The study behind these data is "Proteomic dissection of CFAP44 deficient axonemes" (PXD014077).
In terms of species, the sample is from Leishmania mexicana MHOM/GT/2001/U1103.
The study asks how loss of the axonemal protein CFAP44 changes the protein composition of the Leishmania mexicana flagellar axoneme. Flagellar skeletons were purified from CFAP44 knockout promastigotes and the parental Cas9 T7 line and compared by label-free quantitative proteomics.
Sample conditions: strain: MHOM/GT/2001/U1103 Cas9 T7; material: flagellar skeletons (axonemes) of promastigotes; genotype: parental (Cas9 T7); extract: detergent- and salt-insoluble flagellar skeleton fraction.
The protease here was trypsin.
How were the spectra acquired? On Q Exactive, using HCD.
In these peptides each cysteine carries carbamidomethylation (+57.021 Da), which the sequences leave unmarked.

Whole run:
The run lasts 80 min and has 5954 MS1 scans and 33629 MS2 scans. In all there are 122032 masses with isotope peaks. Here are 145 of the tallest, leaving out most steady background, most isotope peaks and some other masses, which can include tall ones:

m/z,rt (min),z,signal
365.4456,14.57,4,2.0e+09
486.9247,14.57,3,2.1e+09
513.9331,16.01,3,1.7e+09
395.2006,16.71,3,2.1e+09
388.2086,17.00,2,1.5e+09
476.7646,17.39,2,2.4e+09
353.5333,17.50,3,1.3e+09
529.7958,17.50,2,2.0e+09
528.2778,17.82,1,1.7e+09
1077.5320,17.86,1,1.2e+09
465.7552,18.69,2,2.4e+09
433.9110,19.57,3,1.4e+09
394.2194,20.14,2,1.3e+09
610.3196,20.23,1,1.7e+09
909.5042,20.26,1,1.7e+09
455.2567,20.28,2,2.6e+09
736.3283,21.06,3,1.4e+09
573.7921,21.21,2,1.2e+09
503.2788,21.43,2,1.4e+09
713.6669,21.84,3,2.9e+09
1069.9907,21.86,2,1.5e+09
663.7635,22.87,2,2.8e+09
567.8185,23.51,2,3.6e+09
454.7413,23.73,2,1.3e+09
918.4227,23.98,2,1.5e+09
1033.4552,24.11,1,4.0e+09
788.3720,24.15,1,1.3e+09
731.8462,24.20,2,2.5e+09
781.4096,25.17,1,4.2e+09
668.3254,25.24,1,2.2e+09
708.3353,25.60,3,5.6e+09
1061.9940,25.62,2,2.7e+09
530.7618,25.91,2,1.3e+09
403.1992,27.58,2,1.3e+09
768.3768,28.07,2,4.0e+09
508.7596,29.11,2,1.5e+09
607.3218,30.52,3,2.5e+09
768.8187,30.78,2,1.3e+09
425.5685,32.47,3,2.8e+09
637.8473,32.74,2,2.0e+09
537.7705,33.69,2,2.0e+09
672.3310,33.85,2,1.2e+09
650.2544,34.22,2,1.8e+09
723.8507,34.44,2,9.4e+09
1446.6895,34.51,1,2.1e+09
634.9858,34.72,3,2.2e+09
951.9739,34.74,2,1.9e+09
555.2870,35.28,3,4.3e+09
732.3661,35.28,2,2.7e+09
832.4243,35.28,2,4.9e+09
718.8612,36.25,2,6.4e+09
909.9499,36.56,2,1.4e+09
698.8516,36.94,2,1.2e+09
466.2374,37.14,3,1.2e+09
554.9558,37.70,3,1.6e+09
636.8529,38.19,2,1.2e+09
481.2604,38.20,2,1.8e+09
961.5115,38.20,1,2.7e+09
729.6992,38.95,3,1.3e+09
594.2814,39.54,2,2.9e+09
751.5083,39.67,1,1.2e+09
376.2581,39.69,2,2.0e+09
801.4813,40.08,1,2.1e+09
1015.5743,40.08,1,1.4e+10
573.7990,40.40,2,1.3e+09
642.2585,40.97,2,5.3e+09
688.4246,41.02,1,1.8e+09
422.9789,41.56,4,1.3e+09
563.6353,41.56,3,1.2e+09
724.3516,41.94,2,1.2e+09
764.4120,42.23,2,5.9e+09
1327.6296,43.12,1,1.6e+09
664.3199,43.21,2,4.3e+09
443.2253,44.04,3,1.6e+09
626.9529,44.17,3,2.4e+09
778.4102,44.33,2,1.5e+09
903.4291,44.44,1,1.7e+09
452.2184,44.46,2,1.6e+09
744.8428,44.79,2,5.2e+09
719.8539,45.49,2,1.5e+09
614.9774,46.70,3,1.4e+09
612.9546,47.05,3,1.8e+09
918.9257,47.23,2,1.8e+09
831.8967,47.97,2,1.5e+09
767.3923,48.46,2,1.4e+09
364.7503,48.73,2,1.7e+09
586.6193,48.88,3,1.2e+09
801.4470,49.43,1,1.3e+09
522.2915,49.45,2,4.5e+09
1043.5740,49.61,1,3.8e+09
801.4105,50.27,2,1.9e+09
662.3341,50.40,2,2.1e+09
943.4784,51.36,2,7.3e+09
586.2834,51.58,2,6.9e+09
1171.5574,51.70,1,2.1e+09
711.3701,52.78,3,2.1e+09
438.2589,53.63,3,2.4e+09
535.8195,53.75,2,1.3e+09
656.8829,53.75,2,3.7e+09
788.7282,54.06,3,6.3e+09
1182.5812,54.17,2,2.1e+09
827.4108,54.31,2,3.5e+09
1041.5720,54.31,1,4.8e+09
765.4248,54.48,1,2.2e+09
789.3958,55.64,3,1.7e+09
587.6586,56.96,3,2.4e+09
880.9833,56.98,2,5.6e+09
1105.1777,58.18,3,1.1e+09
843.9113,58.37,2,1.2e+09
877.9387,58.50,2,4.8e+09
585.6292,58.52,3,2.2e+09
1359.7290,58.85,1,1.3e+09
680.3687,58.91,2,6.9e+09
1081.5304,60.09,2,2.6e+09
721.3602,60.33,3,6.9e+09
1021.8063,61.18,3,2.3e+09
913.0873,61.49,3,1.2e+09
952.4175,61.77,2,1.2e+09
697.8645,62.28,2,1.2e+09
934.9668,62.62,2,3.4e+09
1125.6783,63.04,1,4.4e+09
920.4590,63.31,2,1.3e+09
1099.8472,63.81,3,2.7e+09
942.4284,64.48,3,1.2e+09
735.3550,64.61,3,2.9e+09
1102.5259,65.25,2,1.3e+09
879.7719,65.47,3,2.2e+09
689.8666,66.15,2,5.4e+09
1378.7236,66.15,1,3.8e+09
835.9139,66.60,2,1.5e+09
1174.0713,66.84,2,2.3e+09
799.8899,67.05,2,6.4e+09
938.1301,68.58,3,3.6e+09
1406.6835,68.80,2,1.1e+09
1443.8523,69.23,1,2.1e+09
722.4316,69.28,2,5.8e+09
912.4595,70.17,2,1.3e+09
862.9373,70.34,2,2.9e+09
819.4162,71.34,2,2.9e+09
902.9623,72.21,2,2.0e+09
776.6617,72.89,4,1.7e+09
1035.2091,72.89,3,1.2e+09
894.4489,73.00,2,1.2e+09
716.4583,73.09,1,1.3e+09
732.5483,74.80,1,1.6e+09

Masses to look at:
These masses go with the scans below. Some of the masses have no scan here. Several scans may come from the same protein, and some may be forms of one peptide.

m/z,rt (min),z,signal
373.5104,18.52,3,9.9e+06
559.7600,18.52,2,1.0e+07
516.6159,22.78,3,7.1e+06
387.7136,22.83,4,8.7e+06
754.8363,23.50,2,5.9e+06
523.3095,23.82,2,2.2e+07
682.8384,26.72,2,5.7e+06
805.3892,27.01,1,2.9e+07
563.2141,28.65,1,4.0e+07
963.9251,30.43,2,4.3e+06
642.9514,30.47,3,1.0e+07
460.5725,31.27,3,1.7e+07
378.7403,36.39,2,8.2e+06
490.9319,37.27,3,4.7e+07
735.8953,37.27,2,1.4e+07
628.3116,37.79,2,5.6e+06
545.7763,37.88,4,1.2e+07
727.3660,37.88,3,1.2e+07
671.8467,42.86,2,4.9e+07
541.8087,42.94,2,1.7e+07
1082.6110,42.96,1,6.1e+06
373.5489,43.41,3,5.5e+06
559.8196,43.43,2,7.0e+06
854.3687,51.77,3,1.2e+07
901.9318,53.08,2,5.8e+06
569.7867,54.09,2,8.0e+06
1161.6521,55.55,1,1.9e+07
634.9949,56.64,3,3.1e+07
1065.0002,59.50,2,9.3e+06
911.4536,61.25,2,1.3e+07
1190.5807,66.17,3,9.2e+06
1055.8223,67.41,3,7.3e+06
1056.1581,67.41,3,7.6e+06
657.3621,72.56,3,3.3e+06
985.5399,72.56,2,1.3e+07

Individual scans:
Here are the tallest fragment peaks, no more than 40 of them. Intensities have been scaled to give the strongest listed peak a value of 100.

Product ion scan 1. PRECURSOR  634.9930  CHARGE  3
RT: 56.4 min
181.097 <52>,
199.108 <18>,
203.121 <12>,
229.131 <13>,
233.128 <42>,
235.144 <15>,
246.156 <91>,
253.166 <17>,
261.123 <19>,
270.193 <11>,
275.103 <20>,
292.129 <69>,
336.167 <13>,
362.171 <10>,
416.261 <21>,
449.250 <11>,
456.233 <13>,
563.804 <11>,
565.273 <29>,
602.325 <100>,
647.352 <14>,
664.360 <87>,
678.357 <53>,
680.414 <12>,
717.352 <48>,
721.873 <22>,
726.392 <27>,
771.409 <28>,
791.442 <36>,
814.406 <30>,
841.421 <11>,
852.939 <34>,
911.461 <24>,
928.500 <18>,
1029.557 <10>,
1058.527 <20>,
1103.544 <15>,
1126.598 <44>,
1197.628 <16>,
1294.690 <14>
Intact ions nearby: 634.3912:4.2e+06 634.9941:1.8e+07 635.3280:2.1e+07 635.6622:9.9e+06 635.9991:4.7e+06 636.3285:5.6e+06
Match: YQVMSPAPTHILGFDAR
Assignment confidence: confident
Protein: adenine phosphoribosyltransferase (LMXM_26_0140, E9AXZ5)
Peak assignments: y3^2+ (181.097) | PT internal (199.108) | y2-NH3 (229.131) | y2 (246.156) | b2-NH3 (275.103) | b2 (292.129) | PTH internal (336.167) | PTHI internal (449.250) | y10^2+ (563.804) | y5 (565.273) | y6 (678.357) | y7 (791.442) | y8 (928.500) | y9 (1029.557) | y10 (1126.598) | y11 (1197.628) | y12 (1294.690)

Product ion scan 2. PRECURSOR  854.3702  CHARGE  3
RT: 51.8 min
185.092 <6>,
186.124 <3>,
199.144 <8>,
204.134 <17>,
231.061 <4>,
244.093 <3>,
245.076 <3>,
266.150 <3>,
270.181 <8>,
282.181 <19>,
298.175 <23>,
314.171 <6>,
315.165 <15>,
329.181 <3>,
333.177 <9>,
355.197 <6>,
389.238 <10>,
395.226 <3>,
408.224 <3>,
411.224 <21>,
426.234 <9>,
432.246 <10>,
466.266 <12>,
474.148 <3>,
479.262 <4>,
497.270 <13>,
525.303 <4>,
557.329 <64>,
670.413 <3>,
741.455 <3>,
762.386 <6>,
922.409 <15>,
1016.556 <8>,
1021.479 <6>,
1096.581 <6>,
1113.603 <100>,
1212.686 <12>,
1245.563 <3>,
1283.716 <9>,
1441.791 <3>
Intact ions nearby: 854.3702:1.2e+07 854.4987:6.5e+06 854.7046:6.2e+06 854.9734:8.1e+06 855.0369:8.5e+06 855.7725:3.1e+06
Match: VVDDQDEVDDWSHVCGCIVEGK
Assignment confidence: fairly confident
Protein: Cell division control protein 73 C-terminal domain-containing protein (LMXM_36_3980, E9ATI0)
Peak assignments: y2-H2O (186.124) | b2 (199.144) | y2 (204.134) | b3 (314.171) | y3-H2O (315.165) | y3 (333.177) | y4 (432.246) | DDQD internal (474.148) | y7 (762.386) | y8 (922.409) | y9 (1021.479) | y11 (1245.563)
Further peaks fit a co-eluting peptide: APVSAAVPPSASGPFVVR, 2+, precursor 854.97. Ions: b4 (355.197) | b5 (426.234) | b6 (497.270) | y10 (1016.556) | y11 (1113.603) | y13 (1283.716)

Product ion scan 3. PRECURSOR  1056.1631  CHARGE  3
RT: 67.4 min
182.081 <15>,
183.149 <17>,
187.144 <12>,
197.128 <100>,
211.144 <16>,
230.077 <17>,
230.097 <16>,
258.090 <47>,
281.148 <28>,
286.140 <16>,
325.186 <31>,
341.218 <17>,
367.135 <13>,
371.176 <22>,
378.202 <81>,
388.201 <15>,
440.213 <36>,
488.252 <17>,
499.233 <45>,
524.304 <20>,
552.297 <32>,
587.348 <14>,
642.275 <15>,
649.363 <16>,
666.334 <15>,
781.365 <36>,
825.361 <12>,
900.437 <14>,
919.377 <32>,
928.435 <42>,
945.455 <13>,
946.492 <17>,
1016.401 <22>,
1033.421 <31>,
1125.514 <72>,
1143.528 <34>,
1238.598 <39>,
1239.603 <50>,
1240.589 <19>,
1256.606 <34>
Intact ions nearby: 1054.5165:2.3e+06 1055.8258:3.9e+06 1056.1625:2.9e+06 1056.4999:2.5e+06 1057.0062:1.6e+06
Match: VAMLHNDFQSIPLNDNSYDNPCLQPVY as its M+2 isotope
Assignment confidence: leaning
Also possible: VAMLHNDFQSIPLNDNSYDN[+0.9840]PCLQPVY as its M+1 isotope (doubtful)
A deamidated peptide is hard to tell from a heavier isotope of the unmodified one.
Protein: Uncharacterized protein (LMXM_33_3040, E9B593), if the peptide is right
Peak assignments (best match): y1 (182.081) | IP-CO internal (183.149) | PV internal (197.128) | IP internal (211.144) | ND internal (230.077) | PC-CO internal (230.097) | PC internal (258.090) | y2 (281.148) | PLN internal (325.186) | HND internal (367.135) | PCL internal (371.176) | y3 (378.202) | PLND internal (440.213) | y4-H2O (488.252) | PCLQ internal (499.233) | a5 (524.304) | b5 (552.297) | b6 (666.334) | b7 (781.365) | a8 (900.437) | b8 (928.435) | b10-H2O (1125.514) | b10 (1143.528) | b11-H2O (1238.598) | b11-H2O iso1 (1239.603) | b11 (1256.606)

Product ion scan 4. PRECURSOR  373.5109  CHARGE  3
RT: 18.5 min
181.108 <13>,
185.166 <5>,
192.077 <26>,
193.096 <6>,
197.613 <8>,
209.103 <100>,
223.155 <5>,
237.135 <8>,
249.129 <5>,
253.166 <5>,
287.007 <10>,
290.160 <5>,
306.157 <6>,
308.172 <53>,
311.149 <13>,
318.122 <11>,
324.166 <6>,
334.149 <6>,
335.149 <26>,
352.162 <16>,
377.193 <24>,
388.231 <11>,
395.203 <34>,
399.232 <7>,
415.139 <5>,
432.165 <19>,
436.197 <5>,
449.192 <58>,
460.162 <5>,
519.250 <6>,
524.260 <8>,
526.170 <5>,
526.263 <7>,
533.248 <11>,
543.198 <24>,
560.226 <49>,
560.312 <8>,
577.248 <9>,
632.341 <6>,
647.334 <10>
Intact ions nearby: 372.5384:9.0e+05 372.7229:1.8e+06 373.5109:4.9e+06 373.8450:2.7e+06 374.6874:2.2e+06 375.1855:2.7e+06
Match: AHVSFQNCR
Assignment confidence: confident
Protein: Uncharacterized protein (LMXM_33_3040, E9B593)
Peak assignments: a2 (181.108) | b2 (209.103) | HV internal (237.135) | b3-H2O (290.160) | HVS-H2O internal (306.157) | b3 (308.172) | y2-NH3 (318.122) | HVS internal (324.166) | y2 (335.149) | b4-H2O (377.193) | b4 (395.203) | y3-NH3 (432.165) | y3 (449.192) | b5-H2O (524.260) | y4-NH3 (560.226) | y4 (577.248)

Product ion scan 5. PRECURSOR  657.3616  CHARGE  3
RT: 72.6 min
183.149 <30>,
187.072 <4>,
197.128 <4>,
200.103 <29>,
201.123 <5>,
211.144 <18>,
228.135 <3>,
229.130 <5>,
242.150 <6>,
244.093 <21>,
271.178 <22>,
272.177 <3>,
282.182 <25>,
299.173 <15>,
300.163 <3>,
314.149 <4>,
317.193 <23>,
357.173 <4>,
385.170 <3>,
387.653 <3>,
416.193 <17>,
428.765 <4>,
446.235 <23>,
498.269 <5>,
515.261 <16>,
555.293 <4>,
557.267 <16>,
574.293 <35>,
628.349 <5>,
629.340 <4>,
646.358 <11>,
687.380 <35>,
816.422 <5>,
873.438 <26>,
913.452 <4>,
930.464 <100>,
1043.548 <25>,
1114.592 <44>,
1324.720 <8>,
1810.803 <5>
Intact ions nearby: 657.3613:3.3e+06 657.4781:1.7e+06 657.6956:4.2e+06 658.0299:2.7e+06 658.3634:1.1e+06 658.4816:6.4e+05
Match: AAGVLSFPIALGGELQEAAR
Assignment confidence: confident
Protein: Uncharacterized protein (LMXM_33_3040, E9B593)
Peak assignments: PI-CO internal (183.149) | GE internal (187.072) | b3 (200.103) | LS internal (201.123) | PI internal (211.144) | AGV internal (228.135) | y2-NH3 (229.130) | LQ internal (242.150) | GGE internal (244.093) | a4 (271.178) | PIA internal (282.182) | b4 (299.173) | y3-NH3 (300.163) | y3 (317.193) | y4 (446.235) | y5-NH3 (557.267) | y5 (574.293) | b7-H2O (628.349) | b7 (646.358) | y6 (687.380) | y7 (816.422) | y8 (873.438) | y9 (930.464) | y10 (1043.548) | y11 (1114.592) | y13 (1324.720)

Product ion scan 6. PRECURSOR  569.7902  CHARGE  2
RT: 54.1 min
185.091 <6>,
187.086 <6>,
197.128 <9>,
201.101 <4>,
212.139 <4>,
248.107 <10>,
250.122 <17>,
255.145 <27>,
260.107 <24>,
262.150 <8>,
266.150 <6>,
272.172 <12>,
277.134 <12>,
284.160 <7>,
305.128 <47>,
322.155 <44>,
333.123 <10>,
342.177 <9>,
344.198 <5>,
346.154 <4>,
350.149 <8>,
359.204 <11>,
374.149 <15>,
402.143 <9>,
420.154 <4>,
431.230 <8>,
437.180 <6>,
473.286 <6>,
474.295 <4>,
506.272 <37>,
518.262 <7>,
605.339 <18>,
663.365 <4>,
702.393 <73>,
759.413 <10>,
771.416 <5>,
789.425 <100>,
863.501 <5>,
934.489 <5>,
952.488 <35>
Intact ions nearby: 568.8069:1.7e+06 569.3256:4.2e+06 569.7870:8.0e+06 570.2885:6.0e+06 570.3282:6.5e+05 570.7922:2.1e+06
Match: WYSPVFSPR
Assignment confidence: confident
Protein: adenine phosphoribosyltransferase (LMXM_26_0140, E9AXZ5)
Peak assignments: SP internal (185.091) | PV internal (197.128) | y2-NH3 (255.145) | SPV-H2O internal (266.150) | y2 (272.172) | SPV internal (284.160) | a2 (322.155) | y3-NH3 (342.177) | PVF internal (344.198) | b2 (350.149) | y3 (359.204) | SPVF internal (431.230) | b3 (437.180) | y4 (506.272) | y5 (605.339) | y6 (702.393) | y7-H2O (771.416) | y7 (789.425) | y8 (952.488)

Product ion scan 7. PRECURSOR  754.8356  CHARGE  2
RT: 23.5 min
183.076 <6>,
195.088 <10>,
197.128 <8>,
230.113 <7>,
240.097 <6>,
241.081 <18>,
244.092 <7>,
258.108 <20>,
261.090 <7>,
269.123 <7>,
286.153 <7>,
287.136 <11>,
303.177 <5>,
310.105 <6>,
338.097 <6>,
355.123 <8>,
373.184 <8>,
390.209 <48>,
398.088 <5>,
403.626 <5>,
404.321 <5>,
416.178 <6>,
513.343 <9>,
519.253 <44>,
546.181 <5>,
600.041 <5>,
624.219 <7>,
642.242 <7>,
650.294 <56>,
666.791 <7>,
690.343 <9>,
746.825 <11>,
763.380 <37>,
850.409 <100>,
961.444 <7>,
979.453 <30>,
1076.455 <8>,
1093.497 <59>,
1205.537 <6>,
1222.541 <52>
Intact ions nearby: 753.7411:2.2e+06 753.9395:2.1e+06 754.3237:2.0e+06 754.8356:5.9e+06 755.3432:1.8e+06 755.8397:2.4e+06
Match: SAQENESLMESQR
Assignment confidence: confident
Protein: Uncharacterized protein (LMXM_09_1540, E9AN07)
Peak assignments: QE-CO internal (230.113) | QE-H2O internal (240.097) | EN internal (244.092) | QE internal (258.108) | ME internal (261.090) | b3-H2O (269.123) | y2-NH3 (286.153) | b3 (287.136) | y2 (303.177) | y3-NH3 (373.184) | y3 (390.209) | b4 (416.178) | y4 (519.253) | b6-NH3 (642.242) | y5 (650.294) | y6 (763.380) | y7 (850.409) | y8-H2O (961.444) | y8 (979.453) | y9 (1093.497) | y10 (1222.541)

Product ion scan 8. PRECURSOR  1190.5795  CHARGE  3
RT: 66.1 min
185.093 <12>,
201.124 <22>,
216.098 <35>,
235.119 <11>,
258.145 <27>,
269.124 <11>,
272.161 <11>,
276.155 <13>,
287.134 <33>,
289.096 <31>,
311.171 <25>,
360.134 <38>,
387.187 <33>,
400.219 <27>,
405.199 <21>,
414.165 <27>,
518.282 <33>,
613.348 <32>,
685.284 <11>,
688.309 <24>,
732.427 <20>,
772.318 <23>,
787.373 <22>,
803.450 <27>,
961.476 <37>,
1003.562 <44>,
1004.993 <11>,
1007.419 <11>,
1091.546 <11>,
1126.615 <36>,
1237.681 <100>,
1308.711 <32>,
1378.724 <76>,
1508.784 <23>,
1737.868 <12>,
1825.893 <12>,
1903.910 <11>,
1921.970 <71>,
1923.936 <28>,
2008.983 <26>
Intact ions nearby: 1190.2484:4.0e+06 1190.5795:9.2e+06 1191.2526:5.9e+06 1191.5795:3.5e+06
Match: ISQACQVCTLQSALSPSGGDAEAPHSLATLLEEK as its M+1 isotope
Assignment confidence: fairly confident
Also possible: ISQACQVCTLQ[+0.9840]SALSPSGGDAEAPHSLATLLEEK (doubtful)
A deamidated peptide is hard to tell from a heavier isotope of the unmodified one.
Protein: Uncharacterized protein (LMXM_09_1540, E9AN07)
Peak assignments (best match): SP internal (185.093) | b2 (201.124) | SQ internal (216.098) | PH internal (235.119) | y2-H2O (258.145) | SQA-H2O internal (269.124) | SAL internal (272.161) | y2 (276.155) | SQA internal (287.134) | CQ internal (289.096) | b3-H2O (311.171) | QAC internal (360.134) | y3-H2O (387.187) | b4 (400.219) | y3 (405.199) | PSGGD internal (414.165) | y4 (518.282) | y5-H2O (613.348) | b6 (688.309) | b7 (787.373) | y7 (803.450) | y19^2+ (961.476) | y9 (1003.562) | y20^2+ (1004.993) | y11 (1237.681) | y12 (1308.711) | y14 (1508.784) | y17 (1737.868) | y19 (1921.970) | y20 (2008.983)

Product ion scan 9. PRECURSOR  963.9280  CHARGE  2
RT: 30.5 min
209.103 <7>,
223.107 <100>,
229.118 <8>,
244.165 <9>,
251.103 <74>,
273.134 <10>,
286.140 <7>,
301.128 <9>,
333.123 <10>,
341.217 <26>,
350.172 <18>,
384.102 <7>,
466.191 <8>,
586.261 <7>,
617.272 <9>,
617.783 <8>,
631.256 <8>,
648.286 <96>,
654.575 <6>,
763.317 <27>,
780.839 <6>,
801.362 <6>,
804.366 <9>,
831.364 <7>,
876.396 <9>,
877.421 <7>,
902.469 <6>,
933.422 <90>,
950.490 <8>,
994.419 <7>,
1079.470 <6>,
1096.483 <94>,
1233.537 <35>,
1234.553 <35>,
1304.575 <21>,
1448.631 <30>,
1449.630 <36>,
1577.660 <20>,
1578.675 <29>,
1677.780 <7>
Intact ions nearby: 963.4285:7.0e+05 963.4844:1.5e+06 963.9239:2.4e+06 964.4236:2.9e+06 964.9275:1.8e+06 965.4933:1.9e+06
Match: SYVEGSAHYGLDCQGGAR
Assignment confidence: confident
Protein: Uncharacterized protein (LMXM_33_3040, E9B593)
Peak assignments: AH internal (209.103) | a2 (223.107) | VE internal (229.118) | b2 (251.103) | HY-CO internal (273.134) | VEG internal (286.140) | HY internal (301.128) | b3 (350.172) | y11^2+ (617.272) | y6-NH3 (631.256) | y6 (648.286) | y7 (763.317) | y15-NH3^2+ (780.839) | b8 (831.364) | y8 (876.396) | y9 (933.422) | b9 (994.419) | y10-NH3 (1079.470) | y10 (1096.483) | y11 (1233.537) | y12 (1304.575) | y14 (1448.631) | y14 iso1 (1449.630) | y15 (1577.660) | y15 iso1 (1578.675)

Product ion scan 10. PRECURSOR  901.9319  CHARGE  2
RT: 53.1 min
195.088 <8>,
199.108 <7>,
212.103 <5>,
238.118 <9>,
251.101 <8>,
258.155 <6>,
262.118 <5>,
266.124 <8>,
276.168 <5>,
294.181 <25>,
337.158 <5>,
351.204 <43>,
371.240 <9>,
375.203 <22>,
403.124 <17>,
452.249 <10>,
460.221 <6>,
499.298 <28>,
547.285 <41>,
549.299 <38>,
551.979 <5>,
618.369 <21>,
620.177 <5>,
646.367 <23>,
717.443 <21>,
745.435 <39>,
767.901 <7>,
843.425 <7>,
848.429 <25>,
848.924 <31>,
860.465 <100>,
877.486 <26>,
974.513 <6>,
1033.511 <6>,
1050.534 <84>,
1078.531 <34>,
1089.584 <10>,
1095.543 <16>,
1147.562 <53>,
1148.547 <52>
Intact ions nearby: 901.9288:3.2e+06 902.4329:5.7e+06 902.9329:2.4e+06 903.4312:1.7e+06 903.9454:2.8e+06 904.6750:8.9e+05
Match: no confident match

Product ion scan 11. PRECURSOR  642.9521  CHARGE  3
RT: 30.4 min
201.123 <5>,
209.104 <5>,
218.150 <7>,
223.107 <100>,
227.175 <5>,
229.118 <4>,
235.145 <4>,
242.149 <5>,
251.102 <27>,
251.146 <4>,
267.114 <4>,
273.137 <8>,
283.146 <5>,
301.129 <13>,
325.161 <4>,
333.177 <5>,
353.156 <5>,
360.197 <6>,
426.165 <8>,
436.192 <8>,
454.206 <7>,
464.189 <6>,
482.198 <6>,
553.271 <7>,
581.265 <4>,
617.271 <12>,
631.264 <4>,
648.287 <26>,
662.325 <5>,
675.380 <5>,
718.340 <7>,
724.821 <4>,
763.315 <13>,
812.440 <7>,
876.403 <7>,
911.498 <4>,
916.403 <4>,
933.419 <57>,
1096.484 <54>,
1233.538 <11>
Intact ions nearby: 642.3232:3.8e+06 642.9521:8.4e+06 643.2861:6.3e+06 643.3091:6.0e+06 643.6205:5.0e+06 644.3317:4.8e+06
Same neutral mass as scan 9, at another charge and at about the same time. The peaks in common include that scan's b2, y6, y7, y8, y9, y10, y11 and y11^2+.
Match: SYVEGSAHYGLDCQGGAR
Assignment confidence: confident
Protein: Uncharacterized protein (LMXM_33_3040, E9B593)
Peak assignments: VE-CO internal (201.123) | AH internal (209.104) | a2 (223.107) | VE internal (229.118) | b2 (251.102) | HY internal (301.129) | GSAH internal (353.156) | y4 (360.197) | y11^2+ (617.271) | y6-NH3 (631.264) | y6 (648.287) | y14^2+ (724.821) | y7 (763.315) | y8 (876.403) | y9 (933.419) | y10 (1096.484) | y11 (1233.538)

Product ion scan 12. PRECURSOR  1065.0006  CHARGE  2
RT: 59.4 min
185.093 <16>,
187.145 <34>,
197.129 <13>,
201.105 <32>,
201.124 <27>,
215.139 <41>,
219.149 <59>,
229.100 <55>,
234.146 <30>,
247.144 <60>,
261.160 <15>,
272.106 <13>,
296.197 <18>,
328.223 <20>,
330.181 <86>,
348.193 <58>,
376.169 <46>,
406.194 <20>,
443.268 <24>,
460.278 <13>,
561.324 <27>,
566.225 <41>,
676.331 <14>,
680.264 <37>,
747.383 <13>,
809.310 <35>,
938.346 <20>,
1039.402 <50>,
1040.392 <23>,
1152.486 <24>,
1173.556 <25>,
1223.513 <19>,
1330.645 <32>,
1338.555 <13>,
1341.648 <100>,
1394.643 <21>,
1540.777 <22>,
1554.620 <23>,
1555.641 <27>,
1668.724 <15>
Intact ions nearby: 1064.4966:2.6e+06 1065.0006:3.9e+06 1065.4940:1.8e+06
Match: FVTLLSEDALTEENCGDSK as its M+1 isotope
Assignment confidence: confident
Protein: adenine phosphoribosyltransferase (LMXM_26_0140, E9AXZ5)
Peak assignments: TL-CO internal (187.145) | TL-H2O internal (197.129) | VT internal (201.124) | TL internal (215.139) | a2 (219.149) | y2 (234.146) | b2 (247.144) | TLL internal (328.223) | b3-H2O (330.181) | b3 (348.193) | y4 (406.194) | b4-H2O (443.268) | y5 (566.225) | y6 (680.264) | y7 (809.310) | y8 (938.346) | y9 (1039.402) | y10 (1152.486) | y11 (1223.513) | y12 (1338.555) | y14 (1554.620)

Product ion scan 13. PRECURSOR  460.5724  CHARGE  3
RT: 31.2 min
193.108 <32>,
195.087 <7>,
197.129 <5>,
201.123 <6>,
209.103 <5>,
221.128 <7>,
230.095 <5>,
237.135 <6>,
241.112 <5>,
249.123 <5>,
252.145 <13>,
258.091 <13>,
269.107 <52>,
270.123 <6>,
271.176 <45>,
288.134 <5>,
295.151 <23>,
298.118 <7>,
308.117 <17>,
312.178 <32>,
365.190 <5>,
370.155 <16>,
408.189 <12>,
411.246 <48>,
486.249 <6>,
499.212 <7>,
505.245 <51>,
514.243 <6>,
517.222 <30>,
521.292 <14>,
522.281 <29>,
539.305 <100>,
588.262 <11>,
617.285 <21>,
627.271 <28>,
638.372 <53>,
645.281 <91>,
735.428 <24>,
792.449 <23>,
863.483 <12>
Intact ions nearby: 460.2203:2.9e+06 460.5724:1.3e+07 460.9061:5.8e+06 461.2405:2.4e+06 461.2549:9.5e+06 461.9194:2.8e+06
Match: HMTFAGPVQVHR
Assignment confidence: confident
Protein: Uncharacterized protein (LMXM_33_3040, E9B593)
Peak assignments: PV internal (197.129) | TF-CO internal (221.128) | VH internal (237.135) | a2 (241.112) | TF internal (249.123) | b2 (269.107) | y2-NH3 (295.151) | y2 (312.178) | QVH internal (365.190) | b3 (370.155) | y3 (411.246) | b4-H2O (499.212) | b4 (517.222) | y4-H2O (521.292) | y4-NH3 (522.281) | y4 (539.305) | b5 (588.262) | a6 (617.285) | b6-H2O (627.271) | y5 (638.372) | b6 (645.281) | y6 (735.428) | y7 (792.449) | y8 (863.483)

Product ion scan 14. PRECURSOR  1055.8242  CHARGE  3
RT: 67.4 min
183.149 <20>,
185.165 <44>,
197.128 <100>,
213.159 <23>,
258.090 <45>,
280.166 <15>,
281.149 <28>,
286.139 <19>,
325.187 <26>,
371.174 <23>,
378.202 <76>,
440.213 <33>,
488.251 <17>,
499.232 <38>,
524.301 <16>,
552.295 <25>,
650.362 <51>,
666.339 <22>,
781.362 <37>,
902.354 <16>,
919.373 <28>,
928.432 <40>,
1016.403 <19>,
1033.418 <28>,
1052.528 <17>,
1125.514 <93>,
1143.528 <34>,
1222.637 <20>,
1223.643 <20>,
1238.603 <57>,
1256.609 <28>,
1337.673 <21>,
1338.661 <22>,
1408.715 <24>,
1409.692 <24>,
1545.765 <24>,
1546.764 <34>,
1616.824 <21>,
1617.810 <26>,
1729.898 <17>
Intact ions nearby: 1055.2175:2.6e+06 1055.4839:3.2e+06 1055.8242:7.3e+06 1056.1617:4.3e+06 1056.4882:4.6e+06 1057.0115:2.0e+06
Match: VAMLHNDFQSIPLNDNSYDNPCLQPVY as its M+1 isotope
Assignment confidence: leaning
Protein: Uncharacterized protein (LMXM_33_3040, E9B593), if the peptide is right
Peak assignments: y2 (281.149) | PLN internal (325.187) | PCL internal (371.174) | y3 (378.202) | PLND internal (440.213) | y4-H2O (488.251) | PCLQ internal (499.232) | a5 (524.301) | b5 (552.295) | b6 (666.339) | b7 (781.362) | b8 (928.432) | b10-H2O (1125.514) | b10 (1143.528) | b11-H2O (1238.603) | b11 (1256.609)

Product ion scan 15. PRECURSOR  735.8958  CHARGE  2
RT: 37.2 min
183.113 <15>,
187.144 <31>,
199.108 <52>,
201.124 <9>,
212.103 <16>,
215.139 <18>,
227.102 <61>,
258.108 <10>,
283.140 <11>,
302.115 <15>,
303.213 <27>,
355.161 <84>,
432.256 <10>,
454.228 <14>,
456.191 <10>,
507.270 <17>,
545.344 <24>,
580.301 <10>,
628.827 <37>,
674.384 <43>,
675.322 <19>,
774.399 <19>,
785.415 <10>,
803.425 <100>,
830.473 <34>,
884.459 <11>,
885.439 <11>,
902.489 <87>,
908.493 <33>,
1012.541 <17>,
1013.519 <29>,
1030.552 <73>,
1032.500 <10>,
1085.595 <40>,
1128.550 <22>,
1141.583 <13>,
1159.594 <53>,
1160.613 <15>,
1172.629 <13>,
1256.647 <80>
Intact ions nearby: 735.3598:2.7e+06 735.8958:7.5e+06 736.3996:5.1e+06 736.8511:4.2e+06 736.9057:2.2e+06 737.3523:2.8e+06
Match: LTPEQVEELERK
Assignment confidence: confident
Protein: Uncharacterized protein (LMXM_33_3040, E9B593)
Peak assignments: a2 (187.144) | TP internal (199.108) | b2 (215.139) | PE internal (227.102) | EQ internal (258.108) | y2 (303.213) | PEQ internal (355.161) | y3 (432.256) | PEQV internal (454.228) | y8-NH3^2+ (507.270) | y4 (545.344) | y9^2+ (580.301) | y10^2+ (628.827) | y5 (674.384) | y6-H2O (785.415) | y6 (803.425) | y7 (902.489) | y8-H2O (1012.541) | y8-NH3 (1013.519) | y8 (1030.552) | y9-H2O (1141.583) | y9 (1159.594) | y10 (1256.647)

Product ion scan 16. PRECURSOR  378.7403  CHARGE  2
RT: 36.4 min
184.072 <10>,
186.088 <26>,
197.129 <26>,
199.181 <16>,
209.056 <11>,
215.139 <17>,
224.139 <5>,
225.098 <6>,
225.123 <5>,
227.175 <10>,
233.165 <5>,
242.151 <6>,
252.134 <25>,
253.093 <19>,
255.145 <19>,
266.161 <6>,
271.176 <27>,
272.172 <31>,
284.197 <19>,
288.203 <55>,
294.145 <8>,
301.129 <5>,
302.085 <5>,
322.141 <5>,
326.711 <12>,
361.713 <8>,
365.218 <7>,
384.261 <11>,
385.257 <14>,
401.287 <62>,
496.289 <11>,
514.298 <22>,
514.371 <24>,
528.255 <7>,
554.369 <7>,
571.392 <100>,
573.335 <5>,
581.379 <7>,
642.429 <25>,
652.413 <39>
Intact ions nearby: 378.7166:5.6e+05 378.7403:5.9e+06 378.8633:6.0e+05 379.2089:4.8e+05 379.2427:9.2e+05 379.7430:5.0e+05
Match: NAGLLIR
Assignment confidence: confident
Protein: adenine phosphoribosyltransferase (LMXM_26_0140, E9AXZ5)
Peak assignments: b2 (186.088) | LL-CO internal (199.181) | b3-H2O (225.098) | LL internal (227.175) | AGL internal (242.151) | y2-NH3 (271.176) | GLL internal (284.197) | y2 (288.203) | y3-NH3 (384.261) | y3 (401.287) | y4 (514.371) | y5-NH3 (554.369) | y5 (571.392) | y6 (642.429)

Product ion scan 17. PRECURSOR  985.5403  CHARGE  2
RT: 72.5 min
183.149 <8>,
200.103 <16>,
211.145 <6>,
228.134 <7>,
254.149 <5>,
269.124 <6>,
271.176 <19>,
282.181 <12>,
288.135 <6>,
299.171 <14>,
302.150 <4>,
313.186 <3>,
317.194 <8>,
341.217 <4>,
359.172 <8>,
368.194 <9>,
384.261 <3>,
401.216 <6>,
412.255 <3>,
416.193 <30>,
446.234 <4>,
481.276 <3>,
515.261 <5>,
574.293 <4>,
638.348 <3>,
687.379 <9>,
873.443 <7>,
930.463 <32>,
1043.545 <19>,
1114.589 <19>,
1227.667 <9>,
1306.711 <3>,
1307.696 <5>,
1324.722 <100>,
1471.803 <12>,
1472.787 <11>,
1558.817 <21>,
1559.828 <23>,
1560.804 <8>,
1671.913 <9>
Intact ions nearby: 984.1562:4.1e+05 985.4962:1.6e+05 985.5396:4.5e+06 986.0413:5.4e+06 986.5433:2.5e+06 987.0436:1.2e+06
Same neutral mass as scan 5, at another charge and at about the same time. The peaks in common include that scan's y4, y5, y6, y8, y9, y10, y11 and y13.
Match: AAGVLSFPIALGGELQEAAR
Assignment confidence: confident
Protein: Uncharacterized protein (LMXM_33_3040, E9B593)
Peak assignments: PI-CO internal (183.149) | b3 (200.103) | PI internal (211.145) | AGV internal (228.134) | a4 (271.176) | PIA internal (282.181) | b4 (299.171) | y3 (317.194) | AGVL internal (341.217) | a5 (384.261) | b5 (412.255) | y4 (446.234) | b6-H2O (481.276) | y5 (574.293) | y6 (687.379) | y8 (873.443) | y9 (930.463) | y10 (1043.545) | y11 (1114.589) | y12 (1227.667) | y13-H2O (1306.711) | y13-NH3 (1307.696) | y13 (1324.722) | y14 (1471.803) | y15 (1558.817) | y15 iso1 (1559.828) | y16 (1671.913)

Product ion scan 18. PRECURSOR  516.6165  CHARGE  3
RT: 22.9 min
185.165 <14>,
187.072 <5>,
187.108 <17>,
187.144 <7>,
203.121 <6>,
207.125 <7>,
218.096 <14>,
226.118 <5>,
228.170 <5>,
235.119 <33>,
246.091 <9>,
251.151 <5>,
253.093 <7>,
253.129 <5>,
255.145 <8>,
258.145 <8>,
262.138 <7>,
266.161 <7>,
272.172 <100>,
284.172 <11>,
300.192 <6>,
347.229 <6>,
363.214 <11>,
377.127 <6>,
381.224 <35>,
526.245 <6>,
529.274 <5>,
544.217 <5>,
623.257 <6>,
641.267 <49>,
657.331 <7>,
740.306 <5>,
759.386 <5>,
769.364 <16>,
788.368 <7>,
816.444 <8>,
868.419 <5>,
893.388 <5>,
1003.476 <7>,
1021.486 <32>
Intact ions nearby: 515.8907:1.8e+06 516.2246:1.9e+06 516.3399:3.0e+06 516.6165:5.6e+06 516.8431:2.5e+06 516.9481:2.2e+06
Match: SVIVKPGSFHDPHK
Assignment confidence: fairly confident
Protein: Cell division control protein 73 C-terminal domain-containing protein (LMXM_36_3980, E9ATI0)
Peak assignments: b2 (187.108) | y2-H2O (266.161) | y2 (284.172) | b3 (300.192) | y3-H2O (363.214) | y3 (381.224) | PGSFHD internal (641.267) | y9-H2O (1003.476) | y9 (1021.486)

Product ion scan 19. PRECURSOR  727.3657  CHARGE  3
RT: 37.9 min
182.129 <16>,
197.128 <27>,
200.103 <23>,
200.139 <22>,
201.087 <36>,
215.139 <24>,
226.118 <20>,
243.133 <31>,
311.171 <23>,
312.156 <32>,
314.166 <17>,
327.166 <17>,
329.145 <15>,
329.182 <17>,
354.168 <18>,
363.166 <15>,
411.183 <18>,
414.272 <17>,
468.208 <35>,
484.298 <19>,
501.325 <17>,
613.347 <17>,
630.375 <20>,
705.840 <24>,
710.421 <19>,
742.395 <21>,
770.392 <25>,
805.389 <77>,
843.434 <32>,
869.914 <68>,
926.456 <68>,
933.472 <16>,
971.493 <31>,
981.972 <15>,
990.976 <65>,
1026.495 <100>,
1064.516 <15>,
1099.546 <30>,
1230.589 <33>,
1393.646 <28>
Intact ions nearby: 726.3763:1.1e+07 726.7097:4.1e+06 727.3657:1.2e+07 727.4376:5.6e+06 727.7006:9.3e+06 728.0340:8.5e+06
Match: KAELEAQYMQQTEEAVRR
Assignment confidence: confident
Protein: Uncharacterized protein (LMXM_33_3040, E9B593)
Peak assignments: b2-H2O (182.129) | AQ internal (200.103) | b2 (200.139) | AE internal (201.087) | EL-CO internal (215.139) | EL internal (243.133) | b3-H2O (311.171) | b3-NH3 (312.156) | EAQ internal (329.145) | b3 (329.182) | AQY internal (363.166) | y4-NH3 (484.298) | y4 (501.325) | y5-NH3 (613.347) | y5 (630.375) | y11^2+ (705.840) | y13^2+ (805.389) | y7-NH3 (843.434) | y14^2+ (869.914) | y15^2+ (926.456) | b8 (933.472) | y8-NH3 (971.493) | y16-H2O^2+ (981.972) | y16^2+ (990.976) | y17^2+ (1026.495) | b9 (1064.516) | y9-NH3 (1099.546) | y10-NH3 (1230.589) | y11-NH3 (1393.646)

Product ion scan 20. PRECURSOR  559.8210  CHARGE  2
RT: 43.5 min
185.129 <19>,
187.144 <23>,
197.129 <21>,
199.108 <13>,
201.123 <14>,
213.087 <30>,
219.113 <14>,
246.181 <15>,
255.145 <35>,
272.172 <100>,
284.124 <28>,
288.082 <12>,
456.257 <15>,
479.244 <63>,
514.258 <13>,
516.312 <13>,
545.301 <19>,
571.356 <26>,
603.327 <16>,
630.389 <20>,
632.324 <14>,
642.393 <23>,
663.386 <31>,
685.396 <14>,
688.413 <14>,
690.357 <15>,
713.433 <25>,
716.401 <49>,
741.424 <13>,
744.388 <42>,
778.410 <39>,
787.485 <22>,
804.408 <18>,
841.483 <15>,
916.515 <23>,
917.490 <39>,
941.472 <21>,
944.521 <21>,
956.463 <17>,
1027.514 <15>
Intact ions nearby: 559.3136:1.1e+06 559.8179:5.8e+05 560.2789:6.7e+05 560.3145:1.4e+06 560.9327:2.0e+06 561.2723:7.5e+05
Match: AIRDFLVER
Assignment confidence: confident
Protein: adenine phosphoribosyltransferase (LMXM_26_0140, E9AXZ5)
Peak assignments: b2 (185.129) | b4 (456.257) | y4 (516.312) | b5 (603.327) | y5 (663.386) | a6 (688.413) | b6 (716.401) | y6 (778.410) | y7-NH3 (917.490) | b8 (944.521)

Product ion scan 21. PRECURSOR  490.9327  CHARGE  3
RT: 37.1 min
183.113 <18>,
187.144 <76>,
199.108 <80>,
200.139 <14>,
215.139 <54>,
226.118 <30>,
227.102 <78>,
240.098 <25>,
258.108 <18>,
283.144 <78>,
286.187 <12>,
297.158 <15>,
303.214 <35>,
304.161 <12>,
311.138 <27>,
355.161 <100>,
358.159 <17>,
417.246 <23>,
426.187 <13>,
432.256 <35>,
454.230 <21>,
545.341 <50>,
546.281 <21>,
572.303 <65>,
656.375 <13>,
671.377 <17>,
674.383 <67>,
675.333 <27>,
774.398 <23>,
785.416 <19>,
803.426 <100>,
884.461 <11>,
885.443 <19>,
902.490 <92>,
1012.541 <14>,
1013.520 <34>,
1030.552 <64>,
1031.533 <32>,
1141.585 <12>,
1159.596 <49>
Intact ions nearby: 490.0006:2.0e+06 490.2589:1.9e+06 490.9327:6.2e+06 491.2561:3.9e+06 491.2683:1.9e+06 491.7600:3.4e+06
Same neutral mass as scan 15, in a different charge state and at about the same time. Recurring here: that scan's y2, y3, y4, y5, y6, y7, y8 and y9.
Match: LTPEQVEELERK
Assignment confidence: confident
Protein: Uncharacterized protein (LMXM_33_3040, E9B593)
Peak assignments: a2 (187.144) | TP internal (199.108) | b2 (215.139) | PE internal (227.102) | EQ-H2O internal (240.098) | EQ internal (258.108) | y2-NH3 (286.187) | y2 (303.214) | PEQ internal (355.161) | VEE internal (358.159) | y3 (432.256) | PEQV internal (454.230) | y4 (545.341) | y5-H2O (656.375) | y5 (674.383) | y6-H2O (785.416) | y6 (803.426) | y7 (902.490) | y8-H2O (1012.541) | y8-NH3 (1013.520) | y8 (1030.552) | y9-H2O (1141.585) | y9 (1159.596)

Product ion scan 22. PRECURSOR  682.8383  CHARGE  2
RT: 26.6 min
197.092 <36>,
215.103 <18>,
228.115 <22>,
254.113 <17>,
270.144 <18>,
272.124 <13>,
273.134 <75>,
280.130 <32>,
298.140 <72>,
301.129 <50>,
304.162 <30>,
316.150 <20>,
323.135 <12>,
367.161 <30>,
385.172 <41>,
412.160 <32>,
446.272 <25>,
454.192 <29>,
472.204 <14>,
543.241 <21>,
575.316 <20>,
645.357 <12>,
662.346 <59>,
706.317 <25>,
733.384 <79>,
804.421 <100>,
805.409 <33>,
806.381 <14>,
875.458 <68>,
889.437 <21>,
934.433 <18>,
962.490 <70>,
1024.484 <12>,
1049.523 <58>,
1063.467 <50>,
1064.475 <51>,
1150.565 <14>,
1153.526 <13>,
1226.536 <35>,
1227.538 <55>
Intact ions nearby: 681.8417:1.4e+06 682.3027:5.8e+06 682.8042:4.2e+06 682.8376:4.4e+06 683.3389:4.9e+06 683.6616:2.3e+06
Match: [+42.0106]-ATTSSAAASETAVR
Assignment confidence: confident
Protein: Cell division control protein 73 C-terminal domain-containing protein (LMXM_36_3980, E9ATI0)
Peak assignments: b2-H2O (197.092) | b2 (215.103) | b3-H2O (298.140) | b3 (316.150) | b4-H2O (385.172) | y4 (446.272) | b5-H2O (472.204) | b6-H2O (543.241) | y5 (575.316) | y6 (662.346) | y7 (733.384) | y8 (804.421) | y9 (875.458) | y10 (962.490) | y11 (1049.523) | y12 (1150.565)
Further peaks fit a co-eluting peptide: HYEEVAAMEER, 2+, precursor 682.30. Ions: b2 (301.129) | y2 (304.162) | y6 (706.317) | y8 (934.433) | y9 (1063.467) | y10 (1226.536)

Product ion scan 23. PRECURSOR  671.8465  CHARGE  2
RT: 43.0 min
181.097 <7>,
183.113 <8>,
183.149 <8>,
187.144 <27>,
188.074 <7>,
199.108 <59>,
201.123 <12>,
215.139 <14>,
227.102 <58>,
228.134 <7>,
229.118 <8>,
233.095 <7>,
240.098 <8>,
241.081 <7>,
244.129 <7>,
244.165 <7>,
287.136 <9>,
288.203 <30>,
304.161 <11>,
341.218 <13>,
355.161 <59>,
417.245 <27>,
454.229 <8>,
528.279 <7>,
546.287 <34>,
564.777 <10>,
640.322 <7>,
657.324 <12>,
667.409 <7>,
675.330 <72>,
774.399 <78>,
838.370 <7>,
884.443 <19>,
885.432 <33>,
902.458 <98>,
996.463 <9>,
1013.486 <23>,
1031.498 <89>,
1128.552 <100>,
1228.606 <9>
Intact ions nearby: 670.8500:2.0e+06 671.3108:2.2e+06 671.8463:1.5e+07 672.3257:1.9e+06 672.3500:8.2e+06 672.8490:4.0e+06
Compared with scan 21, this peptide measures about 128.10 Da lighter. Shared peaks include that scan's b2. Shifted by that mass: that scan's y3 to 304.161 (y2 here), y4 to 417.245 (y3 here), y5 to 546.287 (y4 here), y6 to 675.330 (y5 here), y7 to 774.399 (y6 here).
Match: LTPEQVEELER
Assignment confidence: confident
Protein: Uncharacterized protein (LMXM_33_3040, E9B593)
Peak assignments: TP-H2O internal (181.097) | a2 (187.144) | TP internal (199.108) | VE-CO internal (201.123) | b2 (215.139) | PE internal (227.102) | QV internal (228.134) | VE internal (229.118) | y2-NH3 (287.136) | y2 (304.161) | PEQ internal (355.161) | y3 (417.245) | PEQV internal (454.229) | y4-H2O (528.279) | y4 (546.287) | y9^2+ (564.777) | y5-H2O (657.324) | y5 (675.330) | y6 (774.399) | y7-H2O (884.443) | y7-NH3 (885.432) | y7 (902.458) | y8-H2O (1013.486) | y8 (1031.498) | y9 (1128.552)

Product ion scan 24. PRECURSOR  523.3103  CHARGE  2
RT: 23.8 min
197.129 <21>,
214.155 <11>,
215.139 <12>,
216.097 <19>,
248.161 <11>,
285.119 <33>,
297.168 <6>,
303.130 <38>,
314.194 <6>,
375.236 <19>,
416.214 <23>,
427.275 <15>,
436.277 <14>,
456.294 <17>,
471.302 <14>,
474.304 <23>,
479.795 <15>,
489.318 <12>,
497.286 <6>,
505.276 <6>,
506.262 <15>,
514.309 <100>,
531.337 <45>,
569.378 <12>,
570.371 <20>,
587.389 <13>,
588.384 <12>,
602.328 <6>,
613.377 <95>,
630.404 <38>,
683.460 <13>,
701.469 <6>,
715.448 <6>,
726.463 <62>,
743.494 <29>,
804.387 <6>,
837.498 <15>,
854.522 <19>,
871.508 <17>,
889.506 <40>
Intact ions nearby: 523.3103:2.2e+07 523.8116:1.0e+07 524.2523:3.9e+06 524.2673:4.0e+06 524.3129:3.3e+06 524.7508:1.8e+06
Match: SSQLVSIRR
Assignment confidence: confident
Protein: Uncharacterized protein (LMXM_33_3040, E9B593)
Peak assignments: SQ internal (216.097) | b3-H2O (285.119) | b3 (303.130) | y2-NH3 (314.194) | b4 (416.214) | y3-NH3 (427.275) | y7^2+ (436.277) | VSIR internal (456.294) | y8^2+ (479.795) | p-H2O^2+ (514.309) | y4 (531.337) | y5-NH3 (613.377) | y5 (630.404) | y6-NH3 (726.463) | y6 (743.494) | y7-NH3 (854.522) | b8 (871.508)

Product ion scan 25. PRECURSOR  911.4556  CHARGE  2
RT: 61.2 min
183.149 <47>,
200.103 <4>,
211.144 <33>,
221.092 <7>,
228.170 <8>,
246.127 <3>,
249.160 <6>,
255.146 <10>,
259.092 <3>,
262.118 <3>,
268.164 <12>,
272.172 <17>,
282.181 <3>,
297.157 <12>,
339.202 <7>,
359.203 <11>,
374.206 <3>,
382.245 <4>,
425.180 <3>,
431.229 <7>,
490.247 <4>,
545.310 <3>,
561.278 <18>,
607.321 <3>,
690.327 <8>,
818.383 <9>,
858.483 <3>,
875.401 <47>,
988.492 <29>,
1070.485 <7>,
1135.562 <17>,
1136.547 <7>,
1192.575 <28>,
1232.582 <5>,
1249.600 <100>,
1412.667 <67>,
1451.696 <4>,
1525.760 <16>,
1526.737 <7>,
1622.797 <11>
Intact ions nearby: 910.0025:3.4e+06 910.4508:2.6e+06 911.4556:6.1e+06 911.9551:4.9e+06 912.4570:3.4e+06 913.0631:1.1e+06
Match: GAAPLYGGFLGQEAMSPR
Assignment confidence: confident
Protein: Cell division control protein 73 C-terminal domain-containing protein (LMXM_36_3980, E9ATI0)
Peak assignments: PL-CO internal (183.149) | b3 (200.103) | PL internal (211.144) | YG internal (221.092) | y2-NH3 (255.146) | GGF internal (262.118) | y2 (272.172) | APL internal (282.181) | b4 (297.157) | y3 (359.203) | PLY internal (374.206) | YGGF internal (425.180) | PLYG internal (431.229) | y4 (490.247) | y5 (561.278) | y6 (690.327) | y7 (818.383) | y8 (875.401) | y9 (988.492) | y10 (1135.562) | y11 (1192.575) | y12-NH3 (1232.582) | y12 (1249.600) | y13 (1412.667) | y14 (1525.760) | y15 (1622.797)

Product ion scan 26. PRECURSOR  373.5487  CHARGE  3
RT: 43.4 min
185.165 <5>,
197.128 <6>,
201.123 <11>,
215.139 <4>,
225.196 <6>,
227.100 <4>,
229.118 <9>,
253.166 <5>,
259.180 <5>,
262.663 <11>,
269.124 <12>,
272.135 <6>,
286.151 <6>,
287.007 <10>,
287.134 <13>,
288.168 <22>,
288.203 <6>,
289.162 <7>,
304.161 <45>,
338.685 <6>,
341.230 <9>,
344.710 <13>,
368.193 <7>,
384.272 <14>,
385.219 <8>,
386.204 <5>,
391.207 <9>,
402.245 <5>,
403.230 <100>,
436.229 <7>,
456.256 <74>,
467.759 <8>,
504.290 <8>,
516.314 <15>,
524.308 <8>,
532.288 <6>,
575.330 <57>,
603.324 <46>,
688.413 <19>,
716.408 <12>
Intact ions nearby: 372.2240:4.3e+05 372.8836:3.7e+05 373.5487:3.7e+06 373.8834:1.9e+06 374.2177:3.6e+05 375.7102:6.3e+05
The same neutral mass as scan 20, at another charge and at about the same time. The peaks in common include that scan's b4, b5, b6 and y4.
Match: AIRDFLVER
Assignment confidence: confident
Protein: adenine phosphoribosyltransferase (LMXM_26_0140, E9AXZ5)
Peak assignments: VE-CO internal (201.123) | VE internal (229.118) | RD internal (272.135) | y2-H2O (286.151) | y2-NH3 (287.134) | y2 (304.161) | b3 (341.230) | y3-H2O (385.219) | y3-NH3 (386.204) | y3 (403.230) | b4 (456.256) | y7^2+ (467.759) | y4 (516.314) | IRDF internal (532.288) | a5 (575.330) | b5 (603.324) | a6 (688.413) | b6 (716.408)

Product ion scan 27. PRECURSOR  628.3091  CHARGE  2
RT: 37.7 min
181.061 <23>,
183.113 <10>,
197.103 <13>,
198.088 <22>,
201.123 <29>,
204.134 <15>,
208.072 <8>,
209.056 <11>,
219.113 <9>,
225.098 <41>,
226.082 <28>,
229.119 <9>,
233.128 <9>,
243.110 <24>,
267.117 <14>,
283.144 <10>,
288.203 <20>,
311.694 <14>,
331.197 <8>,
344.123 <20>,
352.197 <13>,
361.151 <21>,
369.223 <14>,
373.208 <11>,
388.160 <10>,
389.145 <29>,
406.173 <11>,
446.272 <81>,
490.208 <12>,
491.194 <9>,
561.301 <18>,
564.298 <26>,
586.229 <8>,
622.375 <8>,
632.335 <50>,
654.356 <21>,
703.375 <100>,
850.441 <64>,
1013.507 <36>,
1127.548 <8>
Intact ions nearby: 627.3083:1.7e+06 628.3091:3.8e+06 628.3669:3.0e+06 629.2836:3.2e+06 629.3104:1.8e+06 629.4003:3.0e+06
Match: QNYFAADATVR
Assignment confidence: confident
Protein: Uncharacterized protein (LMXM_33_3040, E9B593)
Peak assignments: TV-H2O internal (183.113) | TV internal (201.123) | FA internal (219.113) | b2-H2O (225.098) | b2-NH3 (226.082) | b2 (243.110) | b3-H2O (388.160) | b3-NH3 (389.145) | b3 (406.173) | y4 (446.272) | y5 (561.301) | y6 (632.335) | y7 (703.375) | y8 (850.441) | y9 (1013.507) | y10 (1127.548)

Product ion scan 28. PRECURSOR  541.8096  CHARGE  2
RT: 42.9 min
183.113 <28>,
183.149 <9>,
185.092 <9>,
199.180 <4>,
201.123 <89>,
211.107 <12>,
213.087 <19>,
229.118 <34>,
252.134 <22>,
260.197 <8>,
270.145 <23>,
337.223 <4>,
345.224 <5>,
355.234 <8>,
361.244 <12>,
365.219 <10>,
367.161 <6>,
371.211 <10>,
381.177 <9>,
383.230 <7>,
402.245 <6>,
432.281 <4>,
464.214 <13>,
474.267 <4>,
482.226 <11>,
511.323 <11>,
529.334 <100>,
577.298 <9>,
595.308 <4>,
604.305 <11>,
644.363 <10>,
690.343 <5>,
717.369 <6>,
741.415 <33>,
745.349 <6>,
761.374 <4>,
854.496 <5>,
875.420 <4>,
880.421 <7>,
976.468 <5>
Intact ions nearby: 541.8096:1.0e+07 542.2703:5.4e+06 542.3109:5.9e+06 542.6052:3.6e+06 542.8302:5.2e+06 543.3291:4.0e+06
Match: EVLPDPATIK
Assignment confidence: confident
Protein: Uncharacterized protein (LMXM_33_3040, E9B593)
Peak assignments: PD-CO internal (185.092) | a2 (201.123) | b2-H2O (211.107) | PD internal (213.087) | b2 (229.118) | PAT-H2O internal (252.134) | y2 (260.197) | PAT internal (270.145) | y3 (361.244) | y7^2+ (371.211) | PDPA internal (381.177) | PATI internal (383.230) | y4 (432.281) | PDPAT internal (482.226) | y5-H2O (511.323) | y5 (529.334) | PDPATI internal (595.308) | y6 (644.363) | y7 (741.415) | y8 (854.496)

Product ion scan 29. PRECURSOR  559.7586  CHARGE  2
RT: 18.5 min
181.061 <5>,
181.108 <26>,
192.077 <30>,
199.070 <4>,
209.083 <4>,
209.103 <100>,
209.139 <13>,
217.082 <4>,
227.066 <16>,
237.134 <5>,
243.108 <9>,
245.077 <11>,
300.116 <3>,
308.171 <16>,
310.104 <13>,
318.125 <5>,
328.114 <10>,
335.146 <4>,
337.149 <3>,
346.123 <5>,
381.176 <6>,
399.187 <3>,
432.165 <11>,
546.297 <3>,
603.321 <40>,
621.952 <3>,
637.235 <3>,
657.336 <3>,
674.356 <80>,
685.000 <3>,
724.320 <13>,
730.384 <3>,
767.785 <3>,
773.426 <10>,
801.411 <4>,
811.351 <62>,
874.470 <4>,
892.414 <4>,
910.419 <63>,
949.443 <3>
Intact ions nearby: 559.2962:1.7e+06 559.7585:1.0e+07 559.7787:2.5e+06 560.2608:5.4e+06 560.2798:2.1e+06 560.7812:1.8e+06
The same neutral mass as scan 4, in a different charge state and at about the same time. The peaks in common include that scan's b2, b3 and y2.
Match: AHVSFQNCR
Assignment confidence: fairly confident
Protein: Uncharacterized protein (LMXM_33_3040, E9B593)
Peak assignments: a2 (181.108) | b2 (209.103) | HV-CO internal (209.139) | HV internal (237.134) | QN internal (243.108) | b3 (308.171) | y2-NH3 (318.125) | y2 (335.146) | y3-NH3 (432.165) | y5 (724.320) | y6 (811.351) | y7-H2O (892.414) | y7 (910.419)

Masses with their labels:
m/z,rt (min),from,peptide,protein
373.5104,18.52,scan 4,AHVSFQNCR,Uncharacterized protein (E9B593)
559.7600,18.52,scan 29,AHVSFQNCR,Uncharacterized protein (E9B593)
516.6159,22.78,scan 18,SVIVKPGSFHDPHK,Cell division control protein 73 C-terminal domain-containing protein (E9ATI0)
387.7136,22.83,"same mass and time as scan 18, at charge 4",SVIVKPGSFHDPHK,Cell division control protein 73 C-terminal domain-containing protein (E9ATI0)
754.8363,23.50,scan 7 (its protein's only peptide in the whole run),SAQENESLMESQR,Uncharacterized protein (E9AN07) (rests on one peptide)
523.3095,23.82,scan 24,SSQLVSIRR,Uncharacterized protein (E9B593)
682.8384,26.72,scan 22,[+42.0106]-ATTSSAAASETAVR,Cell division control protein 73 C-terminal domain-containing protein (E9ATI0)
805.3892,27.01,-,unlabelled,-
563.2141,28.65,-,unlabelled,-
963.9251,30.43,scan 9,SYVEGSAHYGLDCQGGAR,Uncharacterized protein (E9B593)
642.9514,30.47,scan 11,SYVEGSAHYGLDCQGGAR,Uncharacterized protein (E9B593)
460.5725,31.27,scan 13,HMTFAGPVQVHR,Uncharacterized protein (E9B593)
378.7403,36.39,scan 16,NAGLLIR,adenine phosphoribosyltransferase (E9AXZ5)
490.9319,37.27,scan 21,LTPEQVEELERK,Uncharacterized protein (E9B593)
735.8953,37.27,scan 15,LTPEQVEELERK,Uncharacterized protein (E9B593)
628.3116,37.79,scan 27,QNYFAADATVR,Uncharacterized protein (E9B593)
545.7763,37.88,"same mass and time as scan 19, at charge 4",KAELEAQYMQQTEEAVRR,Uncharacterized protein (E9B593)
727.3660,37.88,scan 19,KAELEAQYMQQTEEAVRR,Uncharacterized protein (E9B593)
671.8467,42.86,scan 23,LTPEQVEELER,Uncharacterized protein (E9B593)
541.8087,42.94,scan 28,EVLPDPATIK,Uncharacterized protein (E9B593)
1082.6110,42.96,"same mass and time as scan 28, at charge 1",EVLPDPATIK,Uncharacterized protein (E9B593)
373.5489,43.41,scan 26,AIRDFLVER,adenine phosphoribosyltransferase (E9AXZ5)
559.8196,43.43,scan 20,AIRDFLVER,adenine phosphoribosyltransferase (E9AXZ5)
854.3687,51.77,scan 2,VVDDQDEVDDWSHVCGCIVEGK,Cell division control protein 73 C-terminal domain-containing protein (E9ATI0)
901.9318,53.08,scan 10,unlabelled,-
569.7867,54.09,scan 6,WYSPVFSPR,adenine phosphoribosyltransferase (E9AXZ5)
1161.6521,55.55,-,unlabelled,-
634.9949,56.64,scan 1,YQVMSPAPTHILGFDAR,adenine phosphoribosyltransferase (E9AXZ5)
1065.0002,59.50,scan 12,FVTLLSEDALTEENCGDSK as its M+1 isotope,adenine phosphoribosyltransferase (E9AXZ5)
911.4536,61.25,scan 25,GAAPLYGGFLGQEAMSPR,Cell division control protein 73 C-terminal domain-containing protein (E9ATI0)
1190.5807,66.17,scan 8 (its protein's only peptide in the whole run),ISQACQVCTLQSALSPSGGDAEAPHSLATLLEEK as its M+1 isotope,Uncharacterized protein (E9AN07) (rests on one peptide)
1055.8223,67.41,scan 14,VAMLHNDFQSIPLNDNSYDNPCLQPVY as its M+1 isotope (uncertain),"Uncharacterized protein (E9B593), if the peptide is right"
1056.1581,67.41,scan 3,VAMLHNDFQSIPLNDNSYDNPCLQPVY as its M+2 isotope (uncertain),"Uncharacterized protein (E9B593), if the peptide is right"
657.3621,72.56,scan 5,AAGVLSFPIALGGELQEAAR,Uncharacterized protein (E9B593)
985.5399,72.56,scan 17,AAGVLSFPIALGGELQEAAR,Uncharacterized protein (E9B593)

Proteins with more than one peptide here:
- Scans 1, 6, 12, 16, 20 and 26: 5 peptides of adenine phosphoribosyltransferase (LMXM_26_0140, E9AXZ5). These scans cover residues 29-37, 57-82, 107-113 and 200-218 of its 237 residues.
- Scans 2, 18, 22 and 25: 4 peptides of Cell division control protein 73 C-terminal domain-containing protein (LMXM_36_3980, E9ATI0). These scans cover residues 2-15, 147-164, 225-238 and 248-269 of its 363 residues.
- Scans 4, 5, 9, 11, 13, 15, 17, 19, 21, 23, 24, 27, 28 and 29: 10 peptides of Uncharacterized protein (LMXM_33_3040, E9B593). These scans cover residues 16-25, 238-267, 291-311, 422-441, 524-550 and 556-566 of its 599 residues. Scans 3 and 14 may belong here too.
- Scans 7 and 8: 2 peptides of Uncharacterized protein (LMXM_09_1540, E9AN07). These scans cover residues 163-196 and 364-376 of its 607 residues.